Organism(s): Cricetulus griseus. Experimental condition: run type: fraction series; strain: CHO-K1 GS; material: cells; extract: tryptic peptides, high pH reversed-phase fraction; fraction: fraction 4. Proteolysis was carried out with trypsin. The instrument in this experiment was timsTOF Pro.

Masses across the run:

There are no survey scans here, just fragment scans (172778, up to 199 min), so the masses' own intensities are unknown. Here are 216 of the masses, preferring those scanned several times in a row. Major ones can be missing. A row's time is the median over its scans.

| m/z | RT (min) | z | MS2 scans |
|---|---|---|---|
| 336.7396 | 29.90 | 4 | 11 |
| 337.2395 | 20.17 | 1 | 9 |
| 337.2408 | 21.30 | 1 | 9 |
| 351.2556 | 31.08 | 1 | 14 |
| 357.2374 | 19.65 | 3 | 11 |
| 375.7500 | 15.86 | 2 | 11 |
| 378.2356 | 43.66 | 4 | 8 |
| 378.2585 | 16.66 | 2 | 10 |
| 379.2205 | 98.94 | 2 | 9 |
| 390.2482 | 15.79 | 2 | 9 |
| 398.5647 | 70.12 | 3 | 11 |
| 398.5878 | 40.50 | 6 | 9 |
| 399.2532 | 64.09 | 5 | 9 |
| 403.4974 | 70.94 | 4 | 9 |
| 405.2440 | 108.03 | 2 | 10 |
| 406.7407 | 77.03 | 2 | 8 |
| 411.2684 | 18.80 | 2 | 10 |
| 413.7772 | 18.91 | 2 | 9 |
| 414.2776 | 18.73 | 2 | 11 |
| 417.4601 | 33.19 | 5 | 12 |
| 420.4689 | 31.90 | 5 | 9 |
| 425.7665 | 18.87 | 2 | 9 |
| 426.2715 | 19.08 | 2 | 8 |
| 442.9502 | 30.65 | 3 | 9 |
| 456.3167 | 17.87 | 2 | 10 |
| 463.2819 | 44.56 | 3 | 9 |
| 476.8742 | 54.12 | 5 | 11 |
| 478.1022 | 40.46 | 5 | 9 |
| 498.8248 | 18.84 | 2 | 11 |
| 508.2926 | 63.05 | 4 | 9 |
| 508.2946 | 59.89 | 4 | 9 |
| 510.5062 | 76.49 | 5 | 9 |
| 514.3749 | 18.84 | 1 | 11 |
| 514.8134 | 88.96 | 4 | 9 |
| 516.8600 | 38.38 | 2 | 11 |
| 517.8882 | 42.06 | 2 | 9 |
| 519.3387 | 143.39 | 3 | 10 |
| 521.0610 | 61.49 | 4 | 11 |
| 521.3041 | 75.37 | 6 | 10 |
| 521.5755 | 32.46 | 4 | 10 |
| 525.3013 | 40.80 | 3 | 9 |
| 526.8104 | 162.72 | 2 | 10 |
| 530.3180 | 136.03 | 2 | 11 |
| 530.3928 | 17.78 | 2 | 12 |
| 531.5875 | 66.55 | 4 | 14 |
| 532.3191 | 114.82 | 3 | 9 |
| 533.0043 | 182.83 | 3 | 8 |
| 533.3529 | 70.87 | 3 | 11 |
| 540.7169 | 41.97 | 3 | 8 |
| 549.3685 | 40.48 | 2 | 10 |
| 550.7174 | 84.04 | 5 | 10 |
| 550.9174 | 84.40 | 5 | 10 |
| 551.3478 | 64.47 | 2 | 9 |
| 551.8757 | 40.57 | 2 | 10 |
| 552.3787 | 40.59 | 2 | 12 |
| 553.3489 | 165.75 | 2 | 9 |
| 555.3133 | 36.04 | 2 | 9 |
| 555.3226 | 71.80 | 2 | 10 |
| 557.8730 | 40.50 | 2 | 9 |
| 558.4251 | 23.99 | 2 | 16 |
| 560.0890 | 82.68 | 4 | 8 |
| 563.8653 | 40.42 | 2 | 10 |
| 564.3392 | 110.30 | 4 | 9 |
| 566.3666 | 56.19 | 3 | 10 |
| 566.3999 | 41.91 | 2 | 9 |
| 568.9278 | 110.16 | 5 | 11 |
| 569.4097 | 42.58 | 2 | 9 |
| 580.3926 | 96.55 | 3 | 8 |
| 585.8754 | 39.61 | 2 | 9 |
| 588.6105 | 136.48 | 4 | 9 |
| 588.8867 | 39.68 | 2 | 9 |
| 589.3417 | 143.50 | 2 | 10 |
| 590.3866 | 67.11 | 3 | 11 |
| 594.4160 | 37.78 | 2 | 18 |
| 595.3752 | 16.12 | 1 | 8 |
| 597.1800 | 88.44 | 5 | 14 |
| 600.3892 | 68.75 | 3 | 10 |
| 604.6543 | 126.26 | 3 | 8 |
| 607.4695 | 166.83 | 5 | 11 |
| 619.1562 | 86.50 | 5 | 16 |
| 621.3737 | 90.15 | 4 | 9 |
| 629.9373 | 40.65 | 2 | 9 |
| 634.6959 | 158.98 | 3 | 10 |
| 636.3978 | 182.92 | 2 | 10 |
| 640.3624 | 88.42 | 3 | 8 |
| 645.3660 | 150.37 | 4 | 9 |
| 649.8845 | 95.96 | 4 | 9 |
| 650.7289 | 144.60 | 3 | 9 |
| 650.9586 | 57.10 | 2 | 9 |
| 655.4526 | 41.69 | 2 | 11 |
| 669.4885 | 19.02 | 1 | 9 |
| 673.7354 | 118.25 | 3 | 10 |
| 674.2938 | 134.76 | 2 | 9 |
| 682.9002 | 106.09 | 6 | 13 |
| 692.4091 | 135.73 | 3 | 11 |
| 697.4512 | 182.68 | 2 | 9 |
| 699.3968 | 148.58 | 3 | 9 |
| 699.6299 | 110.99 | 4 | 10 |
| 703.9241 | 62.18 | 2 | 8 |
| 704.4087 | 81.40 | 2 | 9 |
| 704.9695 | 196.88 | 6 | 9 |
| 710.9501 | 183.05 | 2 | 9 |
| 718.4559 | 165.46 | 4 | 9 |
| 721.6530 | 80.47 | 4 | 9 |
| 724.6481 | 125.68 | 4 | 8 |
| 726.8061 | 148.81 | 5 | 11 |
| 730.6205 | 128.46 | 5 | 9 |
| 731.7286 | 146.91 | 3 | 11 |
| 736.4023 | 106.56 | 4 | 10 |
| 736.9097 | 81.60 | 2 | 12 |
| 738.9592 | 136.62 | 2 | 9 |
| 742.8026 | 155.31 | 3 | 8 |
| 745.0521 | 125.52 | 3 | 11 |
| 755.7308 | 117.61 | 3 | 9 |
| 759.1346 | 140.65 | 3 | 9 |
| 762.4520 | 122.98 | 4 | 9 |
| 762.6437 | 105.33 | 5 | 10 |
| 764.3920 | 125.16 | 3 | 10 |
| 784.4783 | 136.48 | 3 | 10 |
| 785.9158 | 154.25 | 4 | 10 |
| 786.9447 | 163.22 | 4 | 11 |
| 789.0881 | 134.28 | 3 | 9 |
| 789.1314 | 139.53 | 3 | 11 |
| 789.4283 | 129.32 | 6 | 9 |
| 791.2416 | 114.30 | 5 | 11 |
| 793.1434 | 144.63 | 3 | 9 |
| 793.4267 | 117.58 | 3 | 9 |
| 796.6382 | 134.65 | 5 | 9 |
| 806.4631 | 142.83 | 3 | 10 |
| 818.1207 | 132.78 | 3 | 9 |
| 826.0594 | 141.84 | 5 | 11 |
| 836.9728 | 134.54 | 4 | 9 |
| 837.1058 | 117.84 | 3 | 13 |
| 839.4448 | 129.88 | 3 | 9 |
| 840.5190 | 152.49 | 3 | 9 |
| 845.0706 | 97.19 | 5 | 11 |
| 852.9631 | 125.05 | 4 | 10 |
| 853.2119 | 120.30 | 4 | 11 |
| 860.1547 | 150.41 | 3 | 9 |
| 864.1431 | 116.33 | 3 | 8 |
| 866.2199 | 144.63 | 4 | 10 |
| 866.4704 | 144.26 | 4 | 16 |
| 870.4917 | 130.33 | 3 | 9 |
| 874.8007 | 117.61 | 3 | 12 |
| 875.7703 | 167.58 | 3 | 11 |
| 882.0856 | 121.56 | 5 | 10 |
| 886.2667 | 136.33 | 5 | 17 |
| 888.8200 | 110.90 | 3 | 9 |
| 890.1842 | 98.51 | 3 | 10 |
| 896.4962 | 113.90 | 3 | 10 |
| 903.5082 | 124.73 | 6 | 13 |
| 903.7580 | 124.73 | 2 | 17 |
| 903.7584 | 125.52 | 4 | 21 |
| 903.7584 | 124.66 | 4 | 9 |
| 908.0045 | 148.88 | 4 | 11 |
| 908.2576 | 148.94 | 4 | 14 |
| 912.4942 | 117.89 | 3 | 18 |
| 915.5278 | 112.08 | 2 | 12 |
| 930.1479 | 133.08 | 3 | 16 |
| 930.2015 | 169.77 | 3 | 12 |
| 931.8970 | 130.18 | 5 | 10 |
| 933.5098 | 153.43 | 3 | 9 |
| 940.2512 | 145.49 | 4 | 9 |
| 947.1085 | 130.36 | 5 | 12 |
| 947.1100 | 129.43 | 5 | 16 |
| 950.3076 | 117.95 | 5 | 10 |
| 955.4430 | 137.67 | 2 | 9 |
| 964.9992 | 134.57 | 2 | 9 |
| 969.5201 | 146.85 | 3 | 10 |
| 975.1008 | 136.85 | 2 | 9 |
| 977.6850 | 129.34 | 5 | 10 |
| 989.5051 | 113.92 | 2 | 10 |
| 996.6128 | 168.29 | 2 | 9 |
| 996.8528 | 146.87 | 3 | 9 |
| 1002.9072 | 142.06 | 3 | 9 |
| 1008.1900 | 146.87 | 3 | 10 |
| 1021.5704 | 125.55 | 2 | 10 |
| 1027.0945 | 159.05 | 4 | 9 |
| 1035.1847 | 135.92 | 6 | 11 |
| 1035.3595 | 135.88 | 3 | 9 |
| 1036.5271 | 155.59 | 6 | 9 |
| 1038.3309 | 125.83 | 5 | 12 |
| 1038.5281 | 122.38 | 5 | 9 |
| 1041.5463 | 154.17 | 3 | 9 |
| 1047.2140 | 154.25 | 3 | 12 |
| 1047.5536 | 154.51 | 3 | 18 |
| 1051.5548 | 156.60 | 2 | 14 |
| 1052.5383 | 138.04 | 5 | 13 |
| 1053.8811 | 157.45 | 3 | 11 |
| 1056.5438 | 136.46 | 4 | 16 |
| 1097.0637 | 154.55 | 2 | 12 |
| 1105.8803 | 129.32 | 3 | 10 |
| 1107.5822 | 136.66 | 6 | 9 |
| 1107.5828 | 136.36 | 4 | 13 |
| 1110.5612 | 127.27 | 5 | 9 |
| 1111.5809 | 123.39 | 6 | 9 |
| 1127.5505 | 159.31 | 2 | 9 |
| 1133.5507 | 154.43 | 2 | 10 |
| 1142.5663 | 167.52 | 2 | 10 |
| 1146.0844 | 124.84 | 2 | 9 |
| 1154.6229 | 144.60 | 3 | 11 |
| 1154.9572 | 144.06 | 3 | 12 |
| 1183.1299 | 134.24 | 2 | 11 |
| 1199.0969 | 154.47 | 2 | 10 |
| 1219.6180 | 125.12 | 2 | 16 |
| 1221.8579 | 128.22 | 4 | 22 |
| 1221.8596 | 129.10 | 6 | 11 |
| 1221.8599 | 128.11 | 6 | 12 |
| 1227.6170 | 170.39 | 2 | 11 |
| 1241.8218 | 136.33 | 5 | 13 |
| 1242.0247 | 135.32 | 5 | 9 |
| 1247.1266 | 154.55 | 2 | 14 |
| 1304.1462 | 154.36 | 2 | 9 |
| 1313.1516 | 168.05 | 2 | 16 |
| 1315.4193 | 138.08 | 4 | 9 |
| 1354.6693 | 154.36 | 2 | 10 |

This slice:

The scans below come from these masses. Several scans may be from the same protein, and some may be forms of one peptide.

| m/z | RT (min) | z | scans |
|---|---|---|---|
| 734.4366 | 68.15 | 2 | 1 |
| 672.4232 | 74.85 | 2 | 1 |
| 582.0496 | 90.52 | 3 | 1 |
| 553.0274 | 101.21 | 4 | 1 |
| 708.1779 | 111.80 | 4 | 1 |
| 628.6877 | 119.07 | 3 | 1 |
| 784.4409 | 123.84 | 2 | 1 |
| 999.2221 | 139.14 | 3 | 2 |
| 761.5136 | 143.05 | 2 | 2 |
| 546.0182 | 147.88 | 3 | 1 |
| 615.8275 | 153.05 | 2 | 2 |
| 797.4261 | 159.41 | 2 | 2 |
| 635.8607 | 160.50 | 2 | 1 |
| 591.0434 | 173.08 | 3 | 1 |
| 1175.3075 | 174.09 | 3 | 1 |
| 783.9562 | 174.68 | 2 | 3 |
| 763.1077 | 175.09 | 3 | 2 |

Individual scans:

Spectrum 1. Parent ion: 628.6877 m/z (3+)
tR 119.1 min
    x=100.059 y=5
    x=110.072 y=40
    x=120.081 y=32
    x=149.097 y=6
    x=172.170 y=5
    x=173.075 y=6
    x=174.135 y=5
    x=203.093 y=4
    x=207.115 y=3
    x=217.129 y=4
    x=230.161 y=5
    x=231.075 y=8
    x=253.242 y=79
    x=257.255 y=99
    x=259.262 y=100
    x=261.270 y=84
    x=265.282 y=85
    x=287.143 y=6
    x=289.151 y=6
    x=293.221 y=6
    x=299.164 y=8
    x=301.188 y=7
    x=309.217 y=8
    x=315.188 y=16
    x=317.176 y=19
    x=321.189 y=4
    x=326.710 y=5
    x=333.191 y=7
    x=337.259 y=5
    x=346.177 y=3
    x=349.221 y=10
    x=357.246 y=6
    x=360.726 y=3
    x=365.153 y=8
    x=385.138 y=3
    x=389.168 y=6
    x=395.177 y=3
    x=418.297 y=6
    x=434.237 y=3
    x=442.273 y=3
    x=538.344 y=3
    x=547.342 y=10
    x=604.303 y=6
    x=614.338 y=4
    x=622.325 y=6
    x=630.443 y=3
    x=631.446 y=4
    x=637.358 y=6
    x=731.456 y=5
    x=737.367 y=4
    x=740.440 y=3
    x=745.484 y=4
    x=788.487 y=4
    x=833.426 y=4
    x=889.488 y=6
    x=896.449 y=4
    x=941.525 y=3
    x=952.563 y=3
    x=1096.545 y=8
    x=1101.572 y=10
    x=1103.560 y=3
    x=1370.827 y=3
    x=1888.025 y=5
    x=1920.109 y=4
Likeliest peptide: [TMTpro]-LEIAGTVVGHWAGNR (confidence 0.90)
Peak identities: 346.177 (y(3)+), 896.449 (y(8)+), 1096.545 (y(10)+), 418.297 (b(1)+), 547.342 (b(2)+), 731.456 (b(4)+), 788.487 (b(5)+), 604.303 (y(12)-NH3++), 110.072 (imm H)

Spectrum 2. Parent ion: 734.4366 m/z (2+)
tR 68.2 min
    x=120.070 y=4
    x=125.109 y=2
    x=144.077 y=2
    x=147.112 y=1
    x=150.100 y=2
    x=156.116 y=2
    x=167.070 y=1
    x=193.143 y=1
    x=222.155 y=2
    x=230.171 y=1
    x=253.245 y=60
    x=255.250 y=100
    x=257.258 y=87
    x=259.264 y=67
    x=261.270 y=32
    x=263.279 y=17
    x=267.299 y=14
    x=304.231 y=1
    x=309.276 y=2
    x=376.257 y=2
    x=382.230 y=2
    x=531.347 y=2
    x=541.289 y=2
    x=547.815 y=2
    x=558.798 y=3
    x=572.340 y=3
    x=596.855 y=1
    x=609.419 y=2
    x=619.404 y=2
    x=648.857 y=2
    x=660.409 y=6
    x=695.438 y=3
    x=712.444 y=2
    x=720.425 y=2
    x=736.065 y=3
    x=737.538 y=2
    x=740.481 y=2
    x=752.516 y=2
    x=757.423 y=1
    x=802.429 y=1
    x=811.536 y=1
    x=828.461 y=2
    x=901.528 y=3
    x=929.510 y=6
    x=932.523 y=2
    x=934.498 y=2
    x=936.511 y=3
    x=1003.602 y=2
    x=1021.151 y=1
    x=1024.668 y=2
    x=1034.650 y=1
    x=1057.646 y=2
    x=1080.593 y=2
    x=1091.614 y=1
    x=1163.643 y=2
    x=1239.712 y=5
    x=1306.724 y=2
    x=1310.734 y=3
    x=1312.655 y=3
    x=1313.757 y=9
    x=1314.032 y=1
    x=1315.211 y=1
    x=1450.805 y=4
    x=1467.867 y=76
Likeliest peptide: not identified

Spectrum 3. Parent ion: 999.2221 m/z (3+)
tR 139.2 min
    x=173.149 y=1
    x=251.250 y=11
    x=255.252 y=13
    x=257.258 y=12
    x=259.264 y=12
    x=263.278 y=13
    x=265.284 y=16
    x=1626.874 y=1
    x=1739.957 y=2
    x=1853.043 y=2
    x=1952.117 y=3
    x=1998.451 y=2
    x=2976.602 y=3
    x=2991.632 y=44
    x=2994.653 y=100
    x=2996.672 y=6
Likeliest peptide: [TMTpro]-ADFDNK[TMTpro]PMVLLVGQYSTGK[TMTpro] (confidence 0.60)
Peak identities: 1626.874 (b(9)+), 1739.957 (b(10)+), 1853.043 (b(11)+), 1952.117 (b(12)+)

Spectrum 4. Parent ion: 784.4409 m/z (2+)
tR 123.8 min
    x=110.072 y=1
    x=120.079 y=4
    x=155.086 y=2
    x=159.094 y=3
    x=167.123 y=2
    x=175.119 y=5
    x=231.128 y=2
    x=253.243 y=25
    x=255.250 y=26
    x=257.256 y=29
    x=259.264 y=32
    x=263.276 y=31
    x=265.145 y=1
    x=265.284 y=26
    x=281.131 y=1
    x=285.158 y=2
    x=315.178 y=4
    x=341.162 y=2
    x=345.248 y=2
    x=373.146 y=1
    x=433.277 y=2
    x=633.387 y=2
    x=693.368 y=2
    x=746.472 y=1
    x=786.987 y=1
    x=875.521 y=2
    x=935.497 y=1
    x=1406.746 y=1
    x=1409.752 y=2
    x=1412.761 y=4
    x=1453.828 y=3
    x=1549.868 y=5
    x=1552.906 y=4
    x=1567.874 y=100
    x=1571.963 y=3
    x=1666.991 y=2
Likeliest peptide: [TMTpro]-QSILEGLNFSR (confidence 0.90)
Peak identities: 175.119 (y(1)+), 693.368 (y(6)+), 935.497 (y(8)+), 433.277 (b(1)+), 633.387 (b(3)+), 746.472 (b(4)+), 875.521 (b(5)+), 1567.874 (precursor+), 120.079 (imm F)

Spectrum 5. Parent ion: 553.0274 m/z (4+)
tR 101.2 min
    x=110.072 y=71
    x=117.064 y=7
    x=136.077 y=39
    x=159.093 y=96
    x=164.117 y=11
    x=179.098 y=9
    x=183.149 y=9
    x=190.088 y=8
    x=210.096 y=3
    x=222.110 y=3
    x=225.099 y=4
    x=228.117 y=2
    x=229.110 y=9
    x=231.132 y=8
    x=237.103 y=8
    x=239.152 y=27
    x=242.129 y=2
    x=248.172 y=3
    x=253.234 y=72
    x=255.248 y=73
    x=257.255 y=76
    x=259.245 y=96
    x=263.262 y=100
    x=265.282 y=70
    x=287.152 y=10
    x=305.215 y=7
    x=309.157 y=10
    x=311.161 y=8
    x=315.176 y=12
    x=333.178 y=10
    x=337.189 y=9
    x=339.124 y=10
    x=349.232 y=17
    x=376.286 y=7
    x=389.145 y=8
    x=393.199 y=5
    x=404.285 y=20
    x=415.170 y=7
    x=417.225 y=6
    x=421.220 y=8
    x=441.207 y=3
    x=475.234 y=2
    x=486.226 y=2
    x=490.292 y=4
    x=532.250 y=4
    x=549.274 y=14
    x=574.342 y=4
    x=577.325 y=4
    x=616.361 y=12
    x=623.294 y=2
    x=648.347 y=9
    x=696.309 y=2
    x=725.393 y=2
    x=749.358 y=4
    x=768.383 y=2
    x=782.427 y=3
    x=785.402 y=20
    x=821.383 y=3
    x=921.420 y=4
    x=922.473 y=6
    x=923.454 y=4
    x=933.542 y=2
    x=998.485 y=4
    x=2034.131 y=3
Likeliest peptide: [TMTpro]-VPDPSWDWHHVGPGYR (confidence 0.90)
Peak identities: 549.274 (y(5)+), 648.347 (y(6)+), 785.402 (y(7)+), 393.199 (y(7)++), 922.473 (y(8)+), 404.285 (b(1)+), 616.361 (b(3)+), 475.234 (y(4)-NH3+), 532.250 (y(5)-NH3+), 768.383 (y(7)-NH3+), 782.427 (b(5)-H2O+), 376.286 (a(1)+), 389.145 (internal SWD), 110.072 (imm H), 136.077 (imm Y), 159.093 (imm W), 305.215 (intact tag)

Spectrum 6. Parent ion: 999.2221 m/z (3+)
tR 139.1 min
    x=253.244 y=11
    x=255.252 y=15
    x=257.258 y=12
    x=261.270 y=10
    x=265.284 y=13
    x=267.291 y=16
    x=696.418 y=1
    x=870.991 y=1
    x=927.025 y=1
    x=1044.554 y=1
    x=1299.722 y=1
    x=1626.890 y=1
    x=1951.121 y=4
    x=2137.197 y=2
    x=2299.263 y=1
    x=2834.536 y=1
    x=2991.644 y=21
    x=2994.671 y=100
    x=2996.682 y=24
Likeliest peptide: [TMTpro]-ADFDNK[TMTpro]PMVLLVGQYSTGK[TMTpro] (confidence 0.90)
Peak identities: 696.418 (y(4)+), 1044.554 (y(7)+), 1299.722 (b(6)+), 1626.890 (b(9)+), 927.025 (b(11)++), 2137.197 (b(14)+)

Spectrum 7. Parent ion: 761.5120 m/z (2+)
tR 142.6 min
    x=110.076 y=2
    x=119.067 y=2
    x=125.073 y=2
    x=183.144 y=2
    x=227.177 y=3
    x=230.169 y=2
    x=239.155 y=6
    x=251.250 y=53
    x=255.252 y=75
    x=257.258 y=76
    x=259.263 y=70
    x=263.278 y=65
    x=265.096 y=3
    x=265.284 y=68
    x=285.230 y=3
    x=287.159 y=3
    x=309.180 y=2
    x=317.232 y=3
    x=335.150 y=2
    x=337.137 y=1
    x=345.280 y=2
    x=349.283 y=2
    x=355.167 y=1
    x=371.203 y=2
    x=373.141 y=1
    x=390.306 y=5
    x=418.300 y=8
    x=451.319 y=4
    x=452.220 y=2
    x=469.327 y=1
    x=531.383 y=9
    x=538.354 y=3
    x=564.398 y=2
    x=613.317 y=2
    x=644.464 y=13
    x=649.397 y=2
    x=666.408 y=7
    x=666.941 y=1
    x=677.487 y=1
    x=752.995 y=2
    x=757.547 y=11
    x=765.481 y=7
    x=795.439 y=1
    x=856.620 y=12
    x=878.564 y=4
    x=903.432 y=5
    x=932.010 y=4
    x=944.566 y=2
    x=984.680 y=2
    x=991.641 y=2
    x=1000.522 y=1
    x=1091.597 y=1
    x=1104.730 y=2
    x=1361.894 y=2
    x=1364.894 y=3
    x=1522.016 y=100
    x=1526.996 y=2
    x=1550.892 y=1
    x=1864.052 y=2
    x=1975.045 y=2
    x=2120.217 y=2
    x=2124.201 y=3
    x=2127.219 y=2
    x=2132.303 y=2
Likeliest peptide: [TMTpro]-LLLLVQSK[TMTpro] (confidence 0.90)
Peak identities: 451.319 (y(1)+), 538.354 (y(2)+), 666.408 (y(3)+), 765.481 (y(4)+), 878.564 (y(5)+), 991.641 (y(6)+), 1104.730 (y(7)+), 418.300 (b(1)+), 531.383 (b(2)+), 644.464 (b(3)+), 757.547 (b(4)+), 856.620 (b(5)+), 984.680 (b(6)+), 390.306 (a(1)+), 752.995 (precursor-NH3++), 1522.016 (precursor+)

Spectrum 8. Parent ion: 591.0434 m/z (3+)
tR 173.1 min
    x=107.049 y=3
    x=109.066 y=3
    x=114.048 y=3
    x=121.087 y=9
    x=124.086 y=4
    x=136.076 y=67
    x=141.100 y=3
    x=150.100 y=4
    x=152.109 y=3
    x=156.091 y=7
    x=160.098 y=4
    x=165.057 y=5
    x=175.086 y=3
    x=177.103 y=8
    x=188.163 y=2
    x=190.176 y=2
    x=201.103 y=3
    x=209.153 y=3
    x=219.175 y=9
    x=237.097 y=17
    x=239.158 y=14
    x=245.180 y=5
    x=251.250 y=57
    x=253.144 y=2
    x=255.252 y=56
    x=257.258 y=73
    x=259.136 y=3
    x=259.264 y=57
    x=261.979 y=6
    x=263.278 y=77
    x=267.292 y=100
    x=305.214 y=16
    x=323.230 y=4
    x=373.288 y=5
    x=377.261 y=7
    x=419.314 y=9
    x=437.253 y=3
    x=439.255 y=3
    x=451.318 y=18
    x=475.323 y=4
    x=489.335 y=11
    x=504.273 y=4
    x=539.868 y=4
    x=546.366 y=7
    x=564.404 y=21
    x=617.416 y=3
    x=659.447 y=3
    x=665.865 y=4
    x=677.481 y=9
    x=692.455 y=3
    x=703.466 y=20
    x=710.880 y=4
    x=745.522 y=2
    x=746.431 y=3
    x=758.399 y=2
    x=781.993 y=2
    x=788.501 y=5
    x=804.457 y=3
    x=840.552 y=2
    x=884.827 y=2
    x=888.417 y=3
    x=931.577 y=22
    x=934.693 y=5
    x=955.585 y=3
Likeliest peptide: [TMTpro]-ALTLLDYLLK[TMTpro] (confidence 0.50); or [TMTpro]-ALTLLDYLIK[TMTpro] (confidence 0.50)
Mass alone cannot separate the I and L versions.
Peak identities for the first candidate: 451.318 (y(1)+), 564.404 (y(2)+), 677.481 (y(3)+), 840.552 (y(4)+), 955.585 (y(5)+), 489.335 (b(2)+), 703.466 (b(4)+), 931.577 (b(6)+), 136.076 (imm Y), 305.214 (intact tag)

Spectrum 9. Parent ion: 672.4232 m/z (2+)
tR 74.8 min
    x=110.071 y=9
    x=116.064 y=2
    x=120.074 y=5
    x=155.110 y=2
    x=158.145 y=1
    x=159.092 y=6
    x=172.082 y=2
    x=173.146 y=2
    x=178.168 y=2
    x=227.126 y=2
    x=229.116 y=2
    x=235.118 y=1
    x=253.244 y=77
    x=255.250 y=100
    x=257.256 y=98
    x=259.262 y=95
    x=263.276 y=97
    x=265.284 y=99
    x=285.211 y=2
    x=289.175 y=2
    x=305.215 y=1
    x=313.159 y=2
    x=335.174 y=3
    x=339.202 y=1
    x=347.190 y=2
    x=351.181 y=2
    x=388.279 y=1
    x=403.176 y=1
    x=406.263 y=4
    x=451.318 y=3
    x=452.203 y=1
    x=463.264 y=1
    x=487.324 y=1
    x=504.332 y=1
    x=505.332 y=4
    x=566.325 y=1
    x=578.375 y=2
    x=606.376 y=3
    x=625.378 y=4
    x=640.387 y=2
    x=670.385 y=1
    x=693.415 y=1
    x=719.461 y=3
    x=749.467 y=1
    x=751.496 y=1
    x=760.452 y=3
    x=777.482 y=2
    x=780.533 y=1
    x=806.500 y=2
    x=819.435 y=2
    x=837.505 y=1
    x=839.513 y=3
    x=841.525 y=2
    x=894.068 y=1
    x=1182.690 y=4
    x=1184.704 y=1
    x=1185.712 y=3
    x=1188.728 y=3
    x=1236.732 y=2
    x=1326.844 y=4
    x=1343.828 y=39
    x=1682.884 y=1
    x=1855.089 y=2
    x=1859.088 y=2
Likeliest peptide: [TMTpro]-TVTLSSK[TMTpro] (confidence 0.80); or [TMTpro]-TVTSSLK[TMTpro] (confidence 0.10)
More than one sequence is compatible with the scan.
Peak identities for the first candidate: 451.318 (y(1)+), 625.378 (y(3)+), 839.513 (y(5)+), 406.263 (b(1)+), 505.332 (b(2)+), 606.376 (b(3)+), 719.461 (b(4)+), 806.500 (b(5)+), 487.324 (b(2)-H2O+), 578.375 (a(3)+), 1343.828 (precursor+), 305.215 (intact tag)

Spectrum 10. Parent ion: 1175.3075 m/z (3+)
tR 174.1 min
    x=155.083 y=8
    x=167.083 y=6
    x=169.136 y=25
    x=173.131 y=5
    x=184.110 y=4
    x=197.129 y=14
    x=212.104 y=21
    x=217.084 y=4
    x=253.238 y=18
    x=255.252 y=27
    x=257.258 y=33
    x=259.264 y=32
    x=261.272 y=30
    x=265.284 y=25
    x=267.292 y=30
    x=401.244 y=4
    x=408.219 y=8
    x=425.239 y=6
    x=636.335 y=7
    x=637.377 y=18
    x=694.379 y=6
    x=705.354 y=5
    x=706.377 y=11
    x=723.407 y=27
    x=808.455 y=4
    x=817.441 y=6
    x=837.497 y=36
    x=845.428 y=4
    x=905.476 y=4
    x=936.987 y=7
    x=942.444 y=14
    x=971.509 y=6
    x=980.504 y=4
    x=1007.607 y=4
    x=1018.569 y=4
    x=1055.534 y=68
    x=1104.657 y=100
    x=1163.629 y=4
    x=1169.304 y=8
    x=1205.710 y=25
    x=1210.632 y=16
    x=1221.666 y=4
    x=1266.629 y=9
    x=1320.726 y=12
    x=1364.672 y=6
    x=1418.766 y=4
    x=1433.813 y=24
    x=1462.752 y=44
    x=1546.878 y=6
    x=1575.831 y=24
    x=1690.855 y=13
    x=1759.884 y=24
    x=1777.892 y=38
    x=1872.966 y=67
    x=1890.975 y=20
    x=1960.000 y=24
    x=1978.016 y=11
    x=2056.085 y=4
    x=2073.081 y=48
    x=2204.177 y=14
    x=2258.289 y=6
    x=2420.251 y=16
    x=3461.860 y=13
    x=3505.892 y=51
Likeliest peptide: [TMTpro]-FMC[Carbamidomethyl]AQLPNPVLDSISIIDTPGILSGEK[TMTpro] (confidence 0.99)
Peak identities: 637.377 (y(3)+), 837.497 (y(5)+), 1007.607 (y(7)+), 1104.657 (y(8)+), 1205.710 (y(9)+), 1320.726 (y(10)+), 1433.813 (y(11)+), 1546.878 (y(12)+), 2258.289 (y(19)+), 942.444 (b(5)+), 1055.534 (b(6)+), 1266.629 (b(8)+), 1462.752 (b(10)+), 1575.831 (b(11)+), 1690.855 (b(12)+), 1777.892 (b(13)+), 1890.975 (b(14)+), 1978.016 (b(15)+), 2204.177 (b(17)+), 2420.251 (b(19)+), 808.455 (y(13)-H2O++), 1759.884 (b(13)-H2O+), 1872.966 (b(14)-H2O+), 1960.000 (b(15)-H2O+), 2073.081 (b(16)-H2O+), 1169.304 (precursor-H2O+++), 155.083 (internal PG), 197.129 (internal PV), 212.104 (internal PN), 425.239 (internal PVLD), 636.335 (internal PNPVLD)

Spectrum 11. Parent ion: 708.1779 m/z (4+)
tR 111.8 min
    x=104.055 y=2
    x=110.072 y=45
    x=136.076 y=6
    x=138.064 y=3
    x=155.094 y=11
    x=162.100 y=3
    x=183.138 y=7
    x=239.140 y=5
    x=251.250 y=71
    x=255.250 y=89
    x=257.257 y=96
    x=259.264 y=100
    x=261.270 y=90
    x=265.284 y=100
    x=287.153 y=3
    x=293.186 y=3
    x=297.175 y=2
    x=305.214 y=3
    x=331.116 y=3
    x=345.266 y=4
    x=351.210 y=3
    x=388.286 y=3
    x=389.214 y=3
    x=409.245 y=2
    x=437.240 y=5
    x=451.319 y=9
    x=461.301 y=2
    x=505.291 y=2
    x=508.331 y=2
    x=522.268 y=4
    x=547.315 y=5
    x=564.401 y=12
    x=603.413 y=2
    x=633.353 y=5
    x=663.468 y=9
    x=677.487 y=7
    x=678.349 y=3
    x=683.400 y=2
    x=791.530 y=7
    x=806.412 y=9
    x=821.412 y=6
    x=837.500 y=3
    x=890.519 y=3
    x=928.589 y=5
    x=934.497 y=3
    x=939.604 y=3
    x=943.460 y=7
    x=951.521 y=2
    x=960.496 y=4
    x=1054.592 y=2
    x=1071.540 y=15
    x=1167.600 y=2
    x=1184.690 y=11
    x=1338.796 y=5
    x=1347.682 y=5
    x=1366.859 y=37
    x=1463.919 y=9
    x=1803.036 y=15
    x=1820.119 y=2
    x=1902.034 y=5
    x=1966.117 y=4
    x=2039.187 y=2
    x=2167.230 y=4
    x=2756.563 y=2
Likeliest peptide: [TMTpro]-AEQMGLK[TMTpro]PPLEVHQVLK[TMTpro] (confidence 0.99)
Peak identities: 451.319 (y(1)+), 564.401 (y(2)+), 663.468 (y(3)+), 791.530 (y(4)+), 928.589 (y(5)+), 1366.859 (y(9)+), 505.291 (b(2)+), 633.353 (b(3)+), 821.412 (b(5)+), 934.497 (b(6)+), 837.500 (b(10)++), 1803.036 (b(11)+), 2039.187 (b(13)+), 2167.230 (b(14)+), 939.604 (y(11)-H2O++), 104.055 (imm M), 110.072 (imm H), 305.214 (intact tag)

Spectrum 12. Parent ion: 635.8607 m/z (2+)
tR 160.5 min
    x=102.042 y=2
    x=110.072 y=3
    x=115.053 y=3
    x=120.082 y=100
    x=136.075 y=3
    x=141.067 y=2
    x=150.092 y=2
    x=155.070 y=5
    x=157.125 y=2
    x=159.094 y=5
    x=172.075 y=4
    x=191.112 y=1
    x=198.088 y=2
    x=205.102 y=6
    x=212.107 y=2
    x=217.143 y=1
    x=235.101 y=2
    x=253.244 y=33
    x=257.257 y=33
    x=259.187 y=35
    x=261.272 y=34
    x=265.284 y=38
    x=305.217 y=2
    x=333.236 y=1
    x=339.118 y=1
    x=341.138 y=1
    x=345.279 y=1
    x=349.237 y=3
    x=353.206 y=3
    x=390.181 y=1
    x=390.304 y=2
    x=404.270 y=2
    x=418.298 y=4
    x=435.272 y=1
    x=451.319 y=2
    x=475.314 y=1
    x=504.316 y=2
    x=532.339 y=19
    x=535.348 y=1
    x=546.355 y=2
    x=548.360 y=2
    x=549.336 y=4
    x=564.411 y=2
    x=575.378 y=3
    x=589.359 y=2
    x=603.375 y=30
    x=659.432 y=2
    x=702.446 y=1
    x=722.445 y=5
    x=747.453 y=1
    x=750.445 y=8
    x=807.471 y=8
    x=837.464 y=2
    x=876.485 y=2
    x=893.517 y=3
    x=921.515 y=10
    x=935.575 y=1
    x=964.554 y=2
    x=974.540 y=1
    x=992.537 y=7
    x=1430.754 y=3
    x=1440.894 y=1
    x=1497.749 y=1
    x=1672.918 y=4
Likeliest peptide: [TMTpro]-LNAFGNAFL (confidence 0.99)
Peak identities: 418.298 (b(1)+), 532.339 (b(2)+), 603.375 (b(3)+), 750.445 (b(4)+), 807.471 (b(5)+), 921.515 (b(6)+), 992.537 (b(7)+), 974.540 (b(7)-H2O+), 390.304 (a(1)+), 575.378 (a(3)+), 722.445 (a(4)+), 893.517 (a(6)+), 964.554 (a(7)+), 120.082 (imm F)

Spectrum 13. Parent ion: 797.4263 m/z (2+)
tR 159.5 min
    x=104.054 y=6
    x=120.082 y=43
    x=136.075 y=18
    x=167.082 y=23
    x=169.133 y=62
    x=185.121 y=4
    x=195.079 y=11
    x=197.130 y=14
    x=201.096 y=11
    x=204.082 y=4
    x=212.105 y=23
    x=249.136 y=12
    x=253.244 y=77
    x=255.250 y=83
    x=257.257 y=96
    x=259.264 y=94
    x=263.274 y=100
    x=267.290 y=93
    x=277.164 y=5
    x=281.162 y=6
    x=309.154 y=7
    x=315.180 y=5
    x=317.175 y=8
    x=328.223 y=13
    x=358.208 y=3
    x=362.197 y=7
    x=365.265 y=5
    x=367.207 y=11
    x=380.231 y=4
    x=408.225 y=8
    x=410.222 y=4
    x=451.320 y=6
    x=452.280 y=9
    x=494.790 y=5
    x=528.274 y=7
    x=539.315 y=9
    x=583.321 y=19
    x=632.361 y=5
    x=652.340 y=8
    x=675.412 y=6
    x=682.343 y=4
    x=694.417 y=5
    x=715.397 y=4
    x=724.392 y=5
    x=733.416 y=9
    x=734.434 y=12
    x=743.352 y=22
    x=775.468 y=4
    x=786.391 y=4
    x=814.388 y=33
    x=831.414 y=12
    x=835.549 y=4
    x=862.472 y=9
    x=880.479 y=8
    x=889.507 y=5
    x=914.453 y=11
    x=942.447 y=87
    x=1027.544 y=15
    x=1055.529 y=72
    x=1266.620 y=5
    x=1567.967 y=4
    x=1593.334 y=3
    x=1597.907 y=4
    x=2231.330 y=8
Against scan 10, this peptide measures about 1930.06 Da lighter. The peaks in common include scan 10's b(5)+, b(6)+ and b(8)+. Moved by the same mass: scan 10's y(19)+ to 328.223 (y(3)+ here).
Likeliest peptide: [TMTpro]-FMC[Carbamidomethyl]AQLPNPVL (confidence 0.99)
Peak identities: 328.223 (y(3)+), 539.315 (y(5)+), 452.280 (b(1)+), 583.321 (b(2)+), 743.352 (b(3)+), 814.388 (b(4)+), 942.447 (b(5)+), 1055.529 (b(6)+), 1266.620 (b(8)+), 786.391 (a(4)+), 914.453 (a(5)+), 309.154 (internal PNP), 408.225 (internal PNPV), 104.054 (imm M), 120.082 (imm F)

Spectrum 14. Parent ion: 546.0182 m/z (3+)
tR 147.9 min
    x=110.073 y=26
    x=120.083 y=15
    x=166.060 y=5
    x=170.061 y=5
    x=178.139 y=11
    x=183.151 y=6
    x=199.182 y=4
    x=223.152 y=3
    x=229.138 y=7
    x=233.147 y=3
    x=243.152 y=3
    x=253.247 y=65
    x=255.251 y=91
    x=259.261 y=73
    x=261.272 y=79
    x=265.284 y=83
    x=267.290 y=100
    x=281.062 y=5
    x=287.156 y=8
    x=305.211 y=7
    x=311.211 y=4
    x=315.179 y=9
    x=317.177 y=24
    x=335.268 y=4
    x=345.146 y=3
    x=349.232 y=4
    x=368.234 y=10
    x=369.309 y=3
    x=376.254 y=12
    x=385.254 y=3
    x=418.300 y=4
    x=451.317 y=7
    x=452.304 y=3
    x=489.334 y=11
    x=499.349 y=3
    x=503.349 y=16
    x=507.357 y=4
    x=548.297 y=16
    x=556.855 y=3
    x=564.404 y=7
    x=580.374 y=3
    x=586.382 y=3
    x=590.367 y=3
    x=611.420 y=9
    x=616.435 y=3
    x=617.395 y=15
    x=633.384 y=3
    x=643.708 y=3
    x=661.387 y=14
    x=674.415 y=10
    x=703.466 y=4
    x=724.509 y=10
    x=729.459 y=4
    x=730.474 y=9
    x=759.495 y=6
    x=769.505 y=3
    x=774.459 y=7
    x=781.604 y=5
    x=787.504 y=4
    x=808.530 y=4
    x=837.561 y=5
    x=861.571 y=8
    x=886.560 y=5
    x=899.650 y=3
Likeliest peptide: [TMTpro]-ALQGLVWLK[TMTpro] (confidence 0.90)
Peak identities: 451.317 (y(1)+), 564.404 (y(2)+), 376.254 (b(1)+), 489.334 (b(2)+), 617.395 (b(3)+), 674.415 (b(4)+), 787.504 (b(5)+), 886.560 (b(6)+)

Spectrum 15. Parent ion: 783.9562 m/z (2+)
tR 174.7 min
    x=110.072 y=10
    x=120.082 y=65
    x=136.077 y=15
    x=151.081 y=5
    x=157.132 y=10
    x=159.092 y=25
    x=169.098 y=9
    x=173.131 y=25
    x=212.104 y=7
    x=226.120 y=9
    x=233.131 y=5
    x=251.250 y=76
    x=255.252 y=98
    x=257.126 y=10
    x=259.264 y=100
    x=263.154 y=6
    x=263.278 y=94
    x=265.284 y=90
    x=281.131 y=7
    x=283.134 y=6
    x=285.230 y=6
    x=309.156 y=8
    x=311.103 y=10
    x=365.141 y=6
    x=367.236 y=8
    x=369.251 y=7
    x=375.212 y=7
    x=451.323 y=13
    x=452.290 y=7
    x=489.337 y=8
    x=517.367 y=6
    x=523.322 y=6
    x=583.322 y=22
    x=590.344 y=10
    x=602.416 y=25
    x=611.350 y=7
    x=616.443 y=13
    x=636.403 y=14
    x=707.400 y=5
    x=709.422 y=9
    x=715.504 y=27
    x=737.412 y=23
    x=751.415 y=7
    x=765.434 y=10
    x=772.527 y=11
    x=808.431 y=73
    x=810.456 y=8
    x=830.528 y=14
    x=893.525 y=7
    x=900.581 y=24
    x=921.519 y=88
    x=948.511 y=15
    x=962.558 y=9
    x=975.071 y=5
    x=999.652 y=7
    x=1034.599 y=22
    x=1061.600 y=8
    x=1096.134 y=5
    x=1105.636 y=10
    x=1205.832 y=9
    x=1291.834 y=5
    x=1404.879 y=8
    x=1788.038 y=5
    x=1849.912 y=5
Likeliest peptide: [TMTpro]-LALLGQVFLDSS (confidence 0.90)
Peak identities: 489.337 (b(2)+), 602.416 (b(3)+), 715.504 (b(4)+), 772.527 (b(5)+), 900.581 (b(6)+), 999.652 (b(7)+), 120.082 (imm F)

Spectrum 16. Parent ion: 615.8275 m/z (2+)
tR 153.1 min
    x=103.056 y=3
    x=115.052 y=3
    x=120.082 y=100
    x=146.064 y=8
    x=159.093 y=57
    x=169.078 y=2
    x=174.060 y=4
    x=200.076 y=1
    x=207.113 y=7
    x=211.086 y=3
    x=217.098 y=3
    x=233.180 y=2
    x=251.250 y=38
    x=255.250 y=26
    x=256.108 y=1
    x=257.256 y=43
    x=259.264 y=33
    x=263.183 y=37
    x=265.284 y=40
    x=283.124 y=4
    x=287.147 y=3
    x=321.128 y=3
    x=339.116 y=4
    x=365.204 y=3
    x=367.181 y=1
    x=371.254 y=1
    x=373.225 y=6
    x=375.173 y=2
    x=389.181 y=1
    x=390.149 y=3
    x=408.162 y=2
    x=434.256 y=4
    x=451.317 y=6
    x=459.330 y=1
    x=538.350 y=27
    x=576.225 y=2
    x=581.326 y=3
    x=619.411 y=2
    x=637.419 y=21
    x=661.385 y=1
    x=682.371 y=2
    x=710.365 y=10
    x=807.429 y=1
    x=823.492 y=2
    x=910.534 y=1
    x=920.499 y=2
Likeliest peptide: [Acetyl]-MFSWVSK[TMTpro] (confidence 0.99)
Peak identities: 451.317 (y(1)+), 538.350 (y(2)+), 637.419 (y(3)+), 823.492 (y(4)+), 910.534 (y(5)+), 174.060 (b(1)+), 321.128 (b(2)+), 408.162 (b(3)+), 619.411 (y(3)-H2O+), 390.149 (b(3)-H2O+), 576.225 (b(4)-H2O+), 146.064 (a(1)+), 120.082 (imm F), 159.093 (imm W)

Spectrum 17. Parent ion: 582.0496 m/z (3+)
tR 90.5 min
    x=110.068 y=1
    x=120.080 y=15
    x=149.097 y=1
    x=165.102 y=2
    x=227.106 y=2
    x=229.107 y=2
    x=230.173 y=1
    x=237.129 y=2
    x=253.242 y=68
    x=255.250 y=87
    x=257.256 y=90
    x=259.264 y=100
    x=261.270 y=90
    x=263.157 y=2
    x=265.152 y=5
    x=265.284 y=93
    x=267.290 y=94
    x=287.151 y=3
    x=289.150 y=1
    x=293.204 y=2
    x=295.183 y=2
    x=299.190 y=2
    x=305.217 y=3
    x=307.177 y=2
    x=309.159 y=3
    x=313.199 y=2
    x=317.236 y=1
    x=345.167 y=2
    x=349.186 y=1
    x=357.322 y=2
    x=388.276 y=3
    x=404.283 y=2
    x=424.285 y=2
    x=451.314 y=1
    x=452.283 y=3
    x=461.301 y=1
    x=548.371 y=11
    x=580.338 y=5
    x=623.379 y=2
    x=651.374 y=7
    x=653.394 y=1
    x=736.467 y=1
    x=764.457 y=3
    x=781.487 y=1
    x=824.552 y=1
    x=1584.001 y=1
Likeliest peptide: [TMTpro]-FQALK[TMTpro]PK[TMTpro] (confidence 0.90)
Peak identities: 451.314 (y(1)+), 548.371 (y(2)+), 452.283 (b(1)+), 580.338 (b(2)+), 651.374 (b(3)+), 764.457 (b(4)+), 424.285 (a(1)+), 623.379 (a(3)+), 736.467 (a(4)+), 120.080 (imm F)

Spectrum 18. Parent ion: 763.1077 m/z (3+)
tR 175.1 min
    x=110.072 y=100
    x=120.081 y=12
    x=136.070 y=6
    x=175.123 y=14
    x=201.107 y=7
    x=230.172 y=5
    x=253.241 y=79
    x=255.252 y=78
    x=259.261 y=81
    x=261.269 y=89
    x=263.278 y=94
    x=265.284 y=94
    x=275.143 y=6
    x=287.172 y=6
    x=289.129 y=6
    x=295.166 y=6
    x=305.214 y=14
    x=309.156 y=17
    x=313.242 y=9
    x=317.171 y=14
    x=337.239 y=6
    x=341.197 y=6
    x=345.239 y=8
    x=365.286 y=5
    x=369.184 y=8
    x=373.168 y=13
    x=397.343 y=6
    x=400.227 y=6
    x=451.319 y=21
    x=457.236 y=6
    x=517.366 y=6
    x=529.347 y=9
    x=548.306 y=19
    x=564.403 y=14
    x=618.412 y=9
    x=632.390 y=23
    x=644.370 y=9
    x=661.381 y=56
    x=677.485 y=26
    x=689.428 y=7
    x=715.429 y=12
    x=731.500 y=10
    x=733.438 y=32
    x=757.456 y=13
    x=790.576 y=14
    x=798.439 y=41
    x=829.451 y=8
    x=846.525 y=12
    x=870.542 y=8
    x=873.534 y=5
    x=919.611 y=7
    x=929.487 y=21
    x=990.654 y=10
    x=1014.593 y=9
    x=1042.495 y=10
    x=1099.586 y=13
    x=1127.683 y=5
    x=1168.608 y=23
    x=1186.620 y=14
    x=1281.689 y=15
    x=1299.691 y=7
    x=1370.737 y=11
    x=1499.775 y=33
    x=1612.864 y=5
Likeliest peptide: [TMTpro]-LVDTLQADSGLLLDALVAR (confidence 0.90)
Peak identities: 529.347 (y(5)+), 644.370 (y(6)+), 757.456 (y(7)+), 870.542 (y(8)+), 1127.683 (y(11)+), 517.366 (b(2)+), 632.390 (b(3)+), 733.438 (b(4)+), 846.525 (b(5)+), 715.429 (b(4)-H2O+), 305.214 (intact tag)
Looks chimeric with: [TMTpro]-DGALHMIGSLAEILLK[TMTpro]/3 at m/z 763.79, with 451.319 (y(1)+), 564.403 (y(2)+), 661.381 (b(4)+), 677.485 (y(3)+), 790.576 (y(4)+), 798.439 (b(5)+), 919.611 (y(5)+), 929.487 (b(6)+), 990.654 (y(6)+), 1099.586 (b(8)+), 1186.620 (b(9)+), 1370.737 (b(11)+), 1499.775 (b(12)+), 1612.864 (b(13)+)

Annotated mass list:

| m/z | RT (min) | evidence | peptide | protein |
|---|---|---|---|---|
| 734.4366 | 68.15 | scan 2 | not assigned | - |
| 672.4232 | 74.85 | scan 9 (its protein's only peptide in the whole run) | [TMTpro]-TVTLSSK[TMTpro] (uncertain) | Zc3h11a, if the peptide is right (rests on one peptide) |
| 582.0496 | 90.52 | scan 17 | [TMTpro]-FQALK[TMTpro]PK[TMTpro] | Ehd1 |
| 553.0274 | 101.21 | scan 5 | [TMTpro]-VPDPSWDWHHVGPGYR | Heat shock factor protein 4 (G3HZK7) |
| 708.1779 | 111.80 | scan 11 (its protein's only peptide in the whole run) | [TMTpro]-AEQMGLK[TMTpro]PPLEVHQVLK[TMTpro] | Pold4 (rests on one peptide) |
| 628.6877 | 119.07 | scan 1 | [TMTpro]-LEIAGTVVGHWAGNR | Fam120a |
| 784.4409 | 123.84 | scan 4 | [TMTpro]-QSILEGLNFSR | Fam120a |
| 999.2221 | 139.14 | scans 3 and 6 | [TMTpro]-ADFDNK[TMTpro]PMVLLVGQYSTGK[TMTpro] | Ehd1 |
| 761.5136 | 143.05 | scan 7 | [TMTpro]-LLLLVQSK[TMTpro] | Heat shock factor protein 4 (G3HZK7) |
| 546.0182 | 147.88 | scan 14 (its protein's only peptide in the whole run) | [TMTpro]-ALQGLVWLK[TMTpro] | Rufy2 (rests on one peptide) |
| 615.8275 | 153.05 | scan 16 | [Acetyl]-MFSWVSK[TMTpro] | Ehd1 |
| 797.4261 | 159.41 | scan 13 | [TMTpro]-FMC[Carbamidomethyl]AQLPNPVL | Ehd1 |
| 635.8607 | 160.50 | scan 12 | [TMTpro]-LNAFGNAFL | Ehd1 |
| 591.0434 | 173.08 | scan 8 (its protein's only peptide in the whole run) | [TMTpro]-ALTLLDYLLK[TMTpro] (I or L uncertain) | Spermatogenesis-associated protein 20 (G3HBE5) (rests on one peptide) |
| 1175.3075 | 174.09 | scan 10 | [TMTpro]-FMC[Carbamidomethyl]AQLPNPVLDSISIIDTPGILSGEK[TMTpro] | Ehd1 |
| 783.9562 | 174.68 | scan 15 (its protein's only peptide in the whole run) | [TMTpro]-LALLGQVFLDSS | alpha-1,2-Mannosidase (A0A3L7HDR0) (rests on one peptide) |
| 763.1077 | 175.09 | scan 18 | [TMTpro]-LVDTLQADSGLLLDALVAR | Heat shock factor protein 4 (G3HZK7) |

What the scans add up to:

- Scans 1 and 4: 2 peptides of Constitutive coactivator of PPAR-gamma-like protein 1 isoform X4 (Fam120a, A0A9J7FT24). These scans cover residues 838-848 and 948-962 of its 1119 residues.
- Scans 5, 7 and 18: 3 peptides of Heat shock factor protein 4 (I79_016513, G3HZK7). These scans cover residues 478-496, 520-527 and 545-560 of its 915 residues.
- Scans 6, 10, 12, 13, 16 and 17: 6 peptides of EH domain-containing protein 1 (Ehd1, A0A3L7HW61). These scans cover residues 1-7, 53-71, 125-133, 136-162 and 371-377 of its 534 residues. Scan 3 may belong here too.